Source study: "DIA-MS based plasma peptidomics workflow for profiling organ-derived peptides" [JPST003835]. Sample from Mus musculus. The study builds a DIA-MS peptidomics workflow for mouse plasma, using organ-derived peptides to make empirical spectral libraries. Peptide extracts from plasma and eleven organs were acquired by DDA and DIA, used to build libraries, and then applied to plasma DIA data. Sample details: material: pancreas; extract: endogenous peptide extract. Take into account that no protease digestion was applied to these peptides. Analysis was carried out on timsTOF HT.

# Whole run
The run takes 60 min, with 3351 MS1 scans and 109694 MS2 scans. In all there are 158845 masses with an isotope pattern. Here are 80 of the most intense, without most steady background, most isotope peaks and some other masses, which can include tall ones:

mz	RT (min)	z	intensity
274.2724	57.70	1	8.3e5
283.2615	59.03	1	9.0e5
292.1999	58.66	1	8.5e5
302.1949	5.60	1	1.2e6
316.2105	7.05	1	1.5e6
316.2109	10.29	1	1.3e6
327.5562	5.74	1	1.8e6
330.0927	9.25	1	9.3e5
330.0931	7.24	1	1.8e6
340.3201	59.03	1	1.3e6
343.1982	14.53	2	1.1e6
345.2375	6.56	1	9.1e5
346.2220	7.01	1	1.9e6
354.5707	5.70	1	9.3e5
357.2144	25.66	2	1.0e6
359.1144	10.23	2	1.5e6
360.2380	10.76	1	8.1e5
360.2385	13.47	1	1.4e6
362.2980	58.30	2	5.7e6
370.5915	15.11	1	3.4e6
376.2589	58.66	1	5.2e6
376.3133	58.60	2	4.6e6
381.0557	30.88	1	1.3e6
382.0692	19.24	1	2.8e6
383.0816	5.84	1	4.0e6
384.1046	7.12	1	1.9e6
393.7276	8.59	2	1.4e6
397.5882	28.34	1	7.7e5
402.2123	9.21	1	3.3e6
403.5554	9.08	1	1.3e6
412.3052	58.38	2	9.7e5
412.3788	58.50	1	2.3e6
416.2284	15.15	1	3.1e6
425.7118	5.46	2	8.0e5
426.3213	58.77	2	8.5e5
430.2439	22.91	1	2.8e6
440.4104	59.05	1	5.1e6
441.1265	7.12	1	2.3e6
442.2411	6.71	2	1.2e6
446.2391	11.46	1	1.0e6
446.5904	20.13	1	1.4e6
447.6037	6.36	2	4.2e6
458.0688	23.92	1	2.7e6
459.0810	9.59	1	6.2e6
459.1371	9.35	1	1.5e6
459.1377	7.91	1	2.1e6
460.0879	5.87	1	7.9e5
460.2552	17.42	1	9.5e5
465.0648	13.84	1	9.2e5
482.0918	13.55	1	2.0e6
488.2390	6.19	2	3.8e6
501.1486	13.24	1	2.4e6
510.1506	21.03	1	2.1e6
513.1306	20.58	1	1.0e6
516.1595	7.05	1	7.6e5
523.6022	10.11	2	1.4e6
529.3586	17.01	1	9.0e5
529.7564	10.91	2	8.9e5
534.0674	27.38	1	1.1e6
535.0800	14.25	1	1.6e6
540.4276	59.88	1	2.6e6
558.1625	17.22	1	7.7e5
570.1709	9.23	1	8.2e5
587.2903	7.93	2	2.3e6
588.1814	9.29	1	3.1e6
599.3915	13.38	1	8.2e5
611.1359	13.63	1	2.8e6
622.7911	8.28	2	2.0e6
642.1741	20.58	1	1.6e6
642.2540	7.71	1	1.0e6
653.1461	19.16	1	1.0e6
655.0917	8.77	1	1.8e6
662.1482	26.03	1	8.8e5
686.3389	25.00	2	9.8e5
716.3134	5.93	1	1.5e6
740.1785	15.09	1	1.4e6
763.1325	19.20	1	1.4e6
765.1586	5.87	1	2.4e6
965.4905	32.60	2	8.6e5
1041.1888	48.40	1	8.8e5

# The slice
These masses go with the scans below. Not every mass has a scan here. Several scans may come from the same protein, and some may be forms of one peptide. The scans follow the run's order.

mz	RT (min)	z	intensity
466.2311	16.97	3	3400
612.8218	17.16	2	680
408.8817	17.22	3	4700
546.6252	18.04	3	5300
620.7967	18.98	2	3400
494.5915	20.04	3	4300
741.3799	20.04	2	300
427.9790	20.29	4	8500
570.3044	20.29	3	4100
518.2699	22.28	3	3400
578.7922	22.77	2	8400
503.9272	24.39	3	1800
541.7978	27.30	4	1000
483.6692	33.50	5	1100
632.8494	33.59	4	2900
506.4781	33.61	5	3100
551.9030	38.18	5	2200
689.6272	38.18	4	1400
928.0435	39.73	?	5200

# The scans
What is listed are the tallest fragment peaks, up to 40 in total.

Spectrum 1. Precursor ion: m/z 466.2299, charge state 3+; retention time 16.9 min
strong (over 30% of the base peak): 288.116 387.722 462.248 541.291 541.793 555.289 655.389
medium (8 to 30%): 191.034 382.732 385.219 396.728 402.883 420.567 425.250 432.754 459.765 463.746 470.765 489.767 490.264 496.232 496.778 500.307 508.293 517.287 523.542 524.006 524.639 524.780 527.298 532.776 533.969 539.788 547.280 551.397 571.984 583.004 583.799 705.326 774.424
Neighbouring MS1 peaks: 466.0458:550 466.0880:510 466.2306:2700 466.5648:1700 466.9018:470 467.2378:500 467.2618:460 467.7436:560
Best hit: RLDAAKHMWPGD
ID confidence: 0.99
Not ruled out: nothing close
Fragment assignments: 555.289: b9++ | 462.248: b8++ | 387.722: b7-H2O++ | 288.116: y3 | 655.389: b6 | 527.298: b5 | 385.219: b3 | 396.728: b7++

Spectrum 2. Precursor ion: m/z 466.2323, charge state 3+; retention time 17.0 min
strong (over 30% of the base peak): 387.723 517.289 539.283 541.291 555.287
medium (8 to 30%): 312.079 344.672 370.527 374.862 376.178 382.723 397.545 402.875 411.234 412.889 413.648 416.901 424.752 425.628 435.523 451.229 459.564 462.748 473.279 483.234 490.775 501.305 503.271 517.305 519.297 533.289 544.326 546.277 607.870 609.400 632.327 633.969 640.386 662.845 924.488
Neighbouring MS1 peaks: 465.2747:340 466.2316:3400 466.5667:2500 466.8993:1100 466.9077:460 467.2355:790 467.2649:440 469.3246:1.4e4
Best hit: RLDAAKHMWPGD
ID confidence: 0.60
Not ruled out: nothing close
Fragment assignments: 555.287: b9++ | 387.723: b7-H2O++ | 546.277: b9-H2O++ | 632.327: b11++

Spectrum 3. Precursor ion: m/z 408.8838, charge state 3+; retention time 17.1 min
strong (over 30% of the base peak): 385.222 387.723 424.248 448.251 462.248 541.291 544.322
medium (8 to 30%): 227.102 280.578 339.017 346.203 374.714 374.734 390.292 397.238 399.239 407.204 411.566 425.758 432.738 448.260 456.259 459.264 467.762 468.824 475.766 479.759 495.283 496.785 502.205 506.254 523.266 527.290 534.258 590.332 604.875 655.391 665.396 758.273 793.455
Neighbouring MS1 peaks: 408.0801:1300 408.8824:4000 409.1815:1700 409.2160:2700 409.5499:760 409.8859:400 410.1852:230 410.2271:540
Relative to scan 1, the neutral mass is about 172.04 Da lighter. Shared peaks include scan 1's b3, b5, b6 and b8++.
Best hit: RLDAAKHMWP
ID confidence: 0.95
Not ruled out: nothing close
Fragment assignments: 387.723: b7-H2O++ | 462.248: b8++ | 385.222: b3 | 527.290: b5 | 655.391: b6 | 456.259: b4

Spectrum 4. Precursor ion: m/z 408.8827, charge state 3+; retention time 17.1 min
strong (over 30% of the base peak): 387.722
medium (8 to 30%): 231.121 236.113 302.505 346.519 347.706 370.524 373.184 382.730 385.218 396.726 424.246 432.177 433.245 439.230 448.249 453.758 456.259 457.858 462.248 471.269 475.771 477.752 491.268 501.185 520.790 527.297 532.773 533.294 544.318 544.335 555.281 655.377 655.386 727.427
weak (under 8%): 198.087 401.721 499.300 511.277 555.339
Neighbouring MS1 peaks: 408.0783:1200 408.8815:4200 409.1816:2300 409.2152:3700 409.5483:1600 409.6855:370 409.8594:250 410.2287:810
The same precursor as scan 3 and at about the same time. The peaks in common include scan 3's b3, b4, b5, b6 and b8++.
Best hit: RLDAAKHMWP
ID confidence: 0.99
Not ruled out: nothing close
Fragment assignments: 387.722: b7-H2O++ | 396.726: b7++ | 385.218: b3 | 527.297: b5 | 462.248: b8++ | 439.230: b4-NH3 | 655.386: b6 | 456.259: b4 | 555.281: b9++ | 499.300: a5

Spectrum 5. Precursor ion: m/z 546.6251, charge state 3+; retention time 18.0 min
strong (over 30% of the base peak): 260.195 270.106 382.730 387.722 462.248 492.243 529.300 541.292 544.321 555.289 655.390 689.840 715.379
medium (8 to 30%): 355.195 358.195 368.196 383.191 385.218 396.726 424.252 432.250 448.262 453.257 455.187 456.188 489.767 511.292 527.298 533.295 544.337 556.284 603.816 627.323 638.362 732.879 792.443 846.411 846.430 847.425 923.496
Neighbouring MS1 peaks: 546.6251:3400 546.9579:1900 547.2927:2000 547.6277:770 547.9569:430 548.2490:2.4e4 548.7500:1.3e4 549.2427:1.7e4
Compared with scan 1, the neutral mass is about 241.19 Da heavier. The peaks in common include scan 1's b3, b5, b6, b7++, b8++ and b9++. Shifted by that mass: that scan's y3 to 529.300 (y5 here).
Best hit: RLDAAKHMWPGDIK
ID confidence: 0.99
Not ruled out: nothing close
Fragment assignments: 689.840: b12++ | 387.722: b7-H2O++ | 655.390: b6 | 529.300: y5 | 555.289: b9++ | 260.195: y2 | 715.379: y6 | 462.248: b8++ | 492.243: y8++ | 456.188: int WPGD | 385.218: b3 | 527.298: b5 | 396.726: b7++ | 432.250: y4 | 846.411: y7 | 792.443: b7 | 383.191: int PGDI | 638.362: b6-NH3 | 511.292: y5-H2O | 603.816: b10++ | 627.323: y11++ | 732.879: y13-NH3++ | 923.496: b8 | 556.284: y9++ | 368.196: b3-NH3 | 455.187: int HMW | 358.195: y6++

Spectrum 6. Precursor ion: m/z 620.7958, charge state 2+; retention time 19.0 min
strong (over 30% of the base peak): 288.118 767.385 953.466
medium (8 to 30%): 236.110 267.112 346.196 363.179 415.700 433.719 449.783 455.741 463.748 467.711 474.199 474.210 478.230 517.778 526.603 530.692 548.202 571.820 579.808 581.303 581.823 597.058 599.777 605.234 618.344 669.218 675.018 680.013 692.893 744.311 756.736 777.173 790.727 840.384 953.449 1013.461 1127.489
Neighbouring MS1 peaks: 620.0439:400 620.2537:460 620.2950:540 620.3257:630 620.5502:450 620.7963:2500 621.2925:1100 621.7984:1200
Best hit: LDAAKHMWPGD
ID confidence: 0.90
Not ruled out: nothing close
Fragment assignments: 288.118: y3 | 953.466: b8 | 767.385: b7 | 474.199: y4 | 1127.489: y10 | 605.234: y5

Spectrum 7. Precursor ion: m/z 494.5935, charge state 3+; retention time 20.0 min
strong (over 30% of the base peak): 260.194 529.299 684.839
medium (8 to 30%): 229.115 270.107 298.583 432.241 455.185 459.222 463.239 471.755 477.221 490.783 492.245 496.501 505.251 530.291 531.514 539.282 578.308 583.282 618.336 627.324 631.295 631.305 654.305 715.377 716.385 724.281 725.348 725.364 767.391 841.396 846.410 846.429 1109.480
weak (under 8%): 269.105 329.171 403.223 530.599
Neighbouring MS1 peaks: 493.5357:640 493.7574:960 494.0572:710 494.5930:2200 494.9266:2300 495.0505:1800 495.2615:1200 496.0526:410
Relative to scan 5, the neutral mass is about 156.09 Da lighter. Recurring here: scan 5's y2, y4, y5, y6, y7, y8++ and y11++. Shifted by that mass: that scan's b8 to 767.391 (b7 here).
Best hit: LDAAKHMWPGDIK
ID confidence: 0.99
Not ruled out: nothing close
Fragment assignments: 529.299: y5 | 684.839: y12++ | 260.194: y2 | 627.324: y11++ | 492.245: y8++ | 715.377: y6 | 270.107: int PGD | 432.241: y4 | 846.410: y7 | 455.185: int HMW | 767.391: b7 | 618.336: b6-H2O | 583.282: int KHMW | 229.115: b2 | 269.105: int HM

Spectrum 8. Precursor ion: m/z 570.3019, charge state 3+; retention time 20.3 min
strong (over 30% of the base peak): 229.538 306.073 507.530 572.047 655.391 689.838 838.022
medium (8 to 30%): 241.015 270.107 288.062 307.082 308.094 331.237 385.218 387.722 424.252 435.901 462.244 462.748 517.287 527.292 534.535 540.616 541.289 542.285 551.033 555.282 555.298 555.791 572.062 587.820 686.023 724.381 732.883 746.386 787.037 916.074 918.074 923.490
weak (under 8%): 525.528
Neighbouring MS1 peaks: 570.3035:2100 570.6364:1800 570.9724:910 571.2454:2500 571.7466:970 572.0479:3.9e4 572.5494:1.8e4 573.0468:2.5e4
Relative to scan 5, this peptide measures about 71.03 Da heavier. The peaks in common include scan 5's b3, b5, b6, b8, b8++, b9++ and b12++.
Best hit: RLDAAKHMWPGDIKA
ID confidence: 0.99
Not ruled out: nothing close
Fragment assignments: 689.838: b12++ | 655.391: b6 | 387.722: b7-H2O++ | 746.386: b13++ | 331.237: y3 | 923.490: b8 | 462.244: b8++ | 527.292: b5 | 555.282: b9++ | 270.107: int PGD | 385.218: b3

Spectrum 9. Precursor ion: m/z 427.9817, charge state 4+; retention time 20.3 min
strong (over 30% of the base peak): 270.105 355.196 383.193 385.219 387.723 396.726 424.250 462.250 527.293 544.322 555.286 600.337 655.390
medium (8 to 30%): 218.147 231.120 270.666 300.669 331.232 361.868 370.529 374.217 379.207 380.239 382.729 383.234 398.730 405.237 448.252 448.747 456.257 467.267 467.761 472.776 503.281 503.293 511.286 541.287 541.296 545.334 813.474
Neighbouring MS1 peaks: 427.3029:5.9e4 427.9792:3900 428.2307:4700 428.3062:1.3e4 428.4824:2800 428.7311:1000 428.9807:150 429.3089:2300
Same neutral mass as scan 8, at another charge and at about the same time. Recurring here: that scan's b3, b5, b6, b8++, b9++ and y3.
Best hit: RLDAAKHMWPGDIKA
ID confidence: 0.99
Not ruled out: nothing close
Fragment assignments: 387.723: b7-H2O++ | 396.726: b7++ | 462.250: b8++ | 655.390: b6 | 385.219: b3 | 527.293: b5 | 600.337: y6 | 555.286: b9++ | 383.193: int PGDI | 331.232: y3 | 218.147: y2 | 503.281: y5 | 456.257: b4 | 370.529: b9+++ | 300.669: y6++ | 511.286: int PGDIK

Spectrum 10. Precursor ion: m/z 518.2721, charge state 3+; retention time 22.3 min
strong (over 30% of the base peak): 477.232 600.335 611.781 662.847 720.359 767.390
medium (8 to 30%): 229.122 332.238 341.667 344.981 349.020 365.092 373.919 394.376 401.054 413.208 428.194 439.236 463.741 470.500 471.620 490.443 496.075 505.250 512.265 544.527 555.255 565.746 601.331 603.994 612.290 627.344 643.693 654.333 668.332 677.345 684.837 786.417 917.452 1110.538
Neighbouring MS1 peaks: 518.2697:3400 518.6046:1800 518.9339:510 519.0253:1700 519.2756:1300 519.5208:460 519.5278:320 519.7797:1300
Against scan 7, the neutral mass is about 71.04 Da heavier. Recurring here: that scan's b2 and b7. Shifted by that mass, divided by the ion's charge: that scan's y5 to 600.335 (y6 here), y6 to 786.417 (y7 here), y7 to 917.452 (y8 here), y11++ to 662.847 (y12++ here), y12++ to 720.359 (y13++ here).
Best hit: LDAAKHMWPGDIKA
ID confidence: 0.99
Not ruled out: nothing close
Fragment assignments: 600.335: y6 | 720.359: y13++ | 662.847: y12++ | 611.781: b11++ | 477.232: b8++ | 767.390: b7 | 229.122: b2 | 668.332: b12++ | 786.417: y7 | 512.265: prec-H2O+++ | 654.333: y12-NH3++ | 917.452: y8

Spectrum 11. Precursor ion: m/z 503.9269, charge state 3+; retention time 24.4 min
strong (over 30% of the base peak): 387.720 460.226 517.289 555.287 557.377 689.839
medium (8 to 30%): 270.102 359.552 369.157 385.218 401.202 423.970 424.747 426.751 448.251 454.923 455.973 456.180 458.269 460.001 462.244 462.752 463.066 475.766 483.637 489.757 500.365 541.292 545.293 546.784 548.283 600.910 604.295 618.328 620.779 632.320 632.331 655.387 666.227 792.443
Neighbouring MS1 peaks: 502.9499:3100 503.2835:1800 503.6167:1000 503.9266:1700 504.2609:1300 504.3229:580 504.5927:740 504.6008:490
Relative to scan 1, this peptide measures about 113.09 Da heavier. Shared peaks include scan 1's b3, b6, b8++ and b9++. Shifted by that mass: scan 1's y3 to 401.202 (y4 here).
Best hit: RLDAAKHMWPGDI
ID confidence: 0.99
Not ruled out: nothing close
Fragment assignments: 555.287: b9++ | 689.839: b12++ | 387.720: b7-H2O++ | 385.218: b3 | 632.320: b11++ | 462.244: b8++ | 401.202: y4 | 655.387: b6 | 792.443: b7

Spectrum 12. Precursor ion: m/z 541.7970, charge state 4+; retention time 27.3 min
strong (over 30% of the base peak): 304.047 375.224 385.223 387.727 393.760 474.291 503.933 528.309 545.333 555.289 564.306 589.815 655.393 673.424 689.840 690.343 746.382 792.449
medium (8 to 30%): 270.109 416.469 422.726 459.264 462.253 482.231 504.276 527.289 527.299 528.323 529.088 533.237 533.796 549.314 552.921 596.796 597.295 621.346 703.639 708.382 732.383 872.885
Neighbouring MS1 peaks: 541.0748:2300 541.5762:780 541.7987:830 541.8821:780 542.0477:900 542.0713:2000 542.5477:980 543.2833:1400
Against scan 9, this peptide measures about 455.26 Da heavier. Recurring here: scan 9's b3, b5, b6, b8++ and b9++. Moved by the same mass, divided by the ion's charge: that scan's y2 to 673.424 (y6 here), y6++ to 528.309 (y10++ here).
Best hit: RLDAAKHMWPGDIKAVLDK
ID confidence: 0.99
Not ruled out: nothing close
Fragment assignments: 555.289: b9++ | 655.393: b6 | 690.343: b12++ M+1 | 673.424: y6 | 689.840: b12++ | 393.760: y7++ | 387.727: b7-H2O++ | 545.333: y5 | 528.309: y10++ | 385.223: b3 | 375.224: y3 | 746.382: b13++ | 474.291: y4 | 564.306: b15+++ | 503.933: y13+++ | 792.449: b7 | 527.289: b5 | 462.253: b8++ | 621.346: y11++ | 270.109: int PGD

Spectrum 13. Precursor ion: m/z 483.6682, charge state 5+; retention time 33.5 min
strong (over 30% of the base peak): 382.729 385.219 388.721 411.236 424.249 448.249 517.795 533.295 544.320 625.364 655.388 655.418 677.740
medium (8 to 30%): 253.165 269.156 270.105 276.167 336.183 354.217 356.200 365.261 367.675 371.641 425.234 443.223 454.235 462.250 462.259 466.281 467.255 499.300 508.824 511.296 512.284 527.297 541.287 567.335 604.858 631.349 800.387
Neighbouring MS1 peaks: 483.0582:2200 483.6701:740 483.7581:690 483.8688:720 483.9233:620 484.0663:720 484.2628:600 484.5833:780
Relative to scan 12, the neutral mass is about 250.15 Da heavier. The peaks in common include scan 12's b3, b5, b6 and b8++. Moved by the same mass: scan 12's y3 to 625.364 (y5 here).
Best hit: RLDAAKHMWPGDIKAVLDKLH
ID confidence: 0.90
Not ruled out: nothing close
Fragment assignments: 385.219: b3 | 655.388: b6 | 625.364: y5 | 512.284: y4 | 527.297: b5 | 604.858: y11++ | 253.165: b2-NH3 | 499.300: a5 | 462.250: b8++ | 269.156: y2 | 567.335: y10-H2O++

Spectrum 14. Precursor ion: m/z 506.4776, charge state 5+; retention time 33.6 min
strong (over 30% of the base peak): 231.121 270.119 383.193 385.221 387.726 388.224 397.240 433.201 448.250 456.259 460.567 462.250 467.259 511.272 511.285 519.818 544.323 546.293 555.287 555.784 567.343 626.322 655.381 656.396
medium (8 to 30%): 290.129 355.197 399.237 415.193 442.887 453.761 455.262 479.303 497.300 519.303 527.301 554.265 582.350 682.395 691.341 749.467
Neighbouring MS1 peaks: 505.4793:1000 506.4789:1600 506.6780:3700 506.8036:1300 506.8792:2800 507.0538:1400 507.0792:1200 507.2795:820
Relative to scan 13, this peptide measures about 114.05 Da heavier. Shared peaks include scan 13's b3, b5, b6 and b8++. Shifted by that mass: that scan's y4 to 626.322 (y5 here).
Best hit: RLDAAKHMWPGDIKAVLDKLHN
ID confidence: 0.90
Not ruled out: nothing close
Fragment assignments: 462.250: b8++ | 385.221: b3 | 387.726: b7-H2O++ | 555.784: b9++ M+1 | 655.381: b6 | 546.293: b9-H2O++ | 270.119: y2 | 626.322: y5 | 511.285: int PGDIK | 567.343: y10-NH3++ | 555.287: b9++ | 383.193: int PGDI | 456.259: b4 | 519.303: y9++ | 455.262: y8++ | 527.301: b5

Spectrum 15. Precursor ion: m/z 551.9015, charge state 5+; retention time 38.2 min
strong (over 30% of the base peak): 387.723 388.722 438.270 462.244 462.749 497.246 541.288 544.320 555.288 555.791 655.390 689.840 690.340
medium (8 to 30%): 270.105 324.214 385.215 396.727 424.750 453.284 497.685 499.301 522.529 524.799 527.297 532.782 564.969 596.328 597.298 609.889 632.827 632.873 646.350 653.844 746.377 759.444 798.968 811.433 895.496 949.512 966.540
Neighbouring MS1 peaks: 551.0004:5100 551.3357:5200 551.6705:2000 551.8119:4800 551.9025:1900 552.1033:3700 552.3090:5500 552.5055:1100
Against scan 14, this peptide measures about 227.12 Da heavier. The peaks in common include scan 14's b3, b5, b6, b8++ and b9++. Shifted by that mass, divided by the ion's charge: that scan's y2 to 497.246 (y4 here), y9++ to 632.873 (y11++ here).
Best hit: RLDAAKHMWPGDIKAVLDKLHNLN
ID confidence: 0.90
Not ruled out: nothing close
Fragment assignments: 555.791: b9++ M+1 | 655.390: b6 | 555.288: b9++ | 462.244: b8++ | 689.840: b12++ | 387.723: b7-H2O++ | 497.246: y4 | 385.215: b3 | 632.873: y11++ | 966.540: y8 | 746.377: b13++ | 524.799: y9-NH3++ | 499.301: a5 | 895.496: b16++ | 527.297: b5 | 949.512: y8-NH3 | 396.727: b7++

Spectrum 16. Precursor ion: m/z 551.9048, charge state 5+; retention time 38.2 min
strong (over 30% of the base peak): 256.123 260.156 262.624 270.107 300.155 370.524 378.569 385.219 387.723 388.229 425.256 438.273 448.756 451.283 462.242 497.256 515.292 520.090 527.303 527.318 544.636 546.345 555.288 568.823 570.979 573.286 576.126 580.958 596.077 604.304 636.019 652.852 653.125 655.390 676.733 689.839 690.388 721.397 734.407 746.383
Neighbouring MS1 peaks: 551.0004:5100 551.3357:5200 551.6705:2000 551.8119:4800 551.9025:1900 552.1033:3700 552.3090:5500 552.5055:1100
The same precursor as scan 15 and at about the same time. Shared peaks include scan 15's b3, b5, b6, b8++, b9++, b12++, b13++ and y4.
Best hit: RLDAAKHMWPGDIKAVLDKLHNLN
ID confidence: 0.90
Not ruled out: nothing close
Fragment assignments: 689.839: b12++ | 385.219: b3 | 555.288: b9++ | 721.397: y6-NH3 | 387.723: b7-H2O++ | 655.390: b6 | 746.383: b13++ | 462.242: b8++ | 497.256: y4 | 568.823: y10++ | 300.155: int LDA | 370.524: b9+++ | 527.303: b5 | 270.107: int PGD

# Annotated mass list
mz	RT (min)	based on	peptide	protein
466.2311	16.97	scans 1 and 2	RLDAAKHMWPGD	Amy2a5
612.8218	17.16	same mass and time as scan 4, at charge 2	RLDAAKHMWP	Amy2a5
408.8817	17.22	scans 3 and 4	RLDAAKHMWP	Amy2a5
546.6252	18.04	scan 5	RLDAAKHMWPGDIK	Amy2a5
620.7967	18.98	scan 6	LDAAKHMWPGD	Amy2a5
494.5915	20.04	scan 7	LDAAKHMWPGDIK	Amy2a5
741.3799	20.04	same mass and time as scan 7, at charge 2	LDAAKHMWPGDIK	Amy2a5
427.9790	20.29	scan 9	RLDAAKHMWPGDIKA	Amy2a5
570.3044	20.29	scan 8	RLDAAKHMWPGDIKA	Amy2a5
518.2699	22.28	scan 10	LDAAKHMWPGDIKA	Amy2a5
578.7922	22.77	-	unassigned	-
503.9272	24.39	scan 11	RLDAAKHMWPGDI	Amy2a5
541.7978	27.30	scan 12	RLDAAKHMWPGDIKAVLDK	Amy2a5
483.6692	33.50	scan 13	RLDAAKHMWPGDIKAVLDKLH	Amy2a5
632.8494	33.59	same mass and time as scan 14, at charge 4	RLDAAKHMWPGDIKAVLDKLHN	Amy2a5
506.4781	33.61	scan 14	RLDAAKHMWPGDIKAVLDKLHN	Amy2a5
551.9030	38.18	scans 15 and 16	RLDAAKHMWPGDIKAVLDKLHNLN	Amy2a5
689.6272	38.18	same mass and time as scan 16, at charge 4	RLDAAKHMWPGDIKAVLDKLHNLN	Amy2a5
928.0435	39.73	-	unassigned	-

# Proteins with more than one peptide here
- Scans 1, 3, 4, 5, 6, 7, 8, 9, 10, 11, 12, 13, 14, 15 and 16: 12 peptides of Pancreatic alpha-amylase 2a5 (Amy2a5, P00688). These scans cover residues 207-230 of its 508 residues. Scan 2 may belong here too.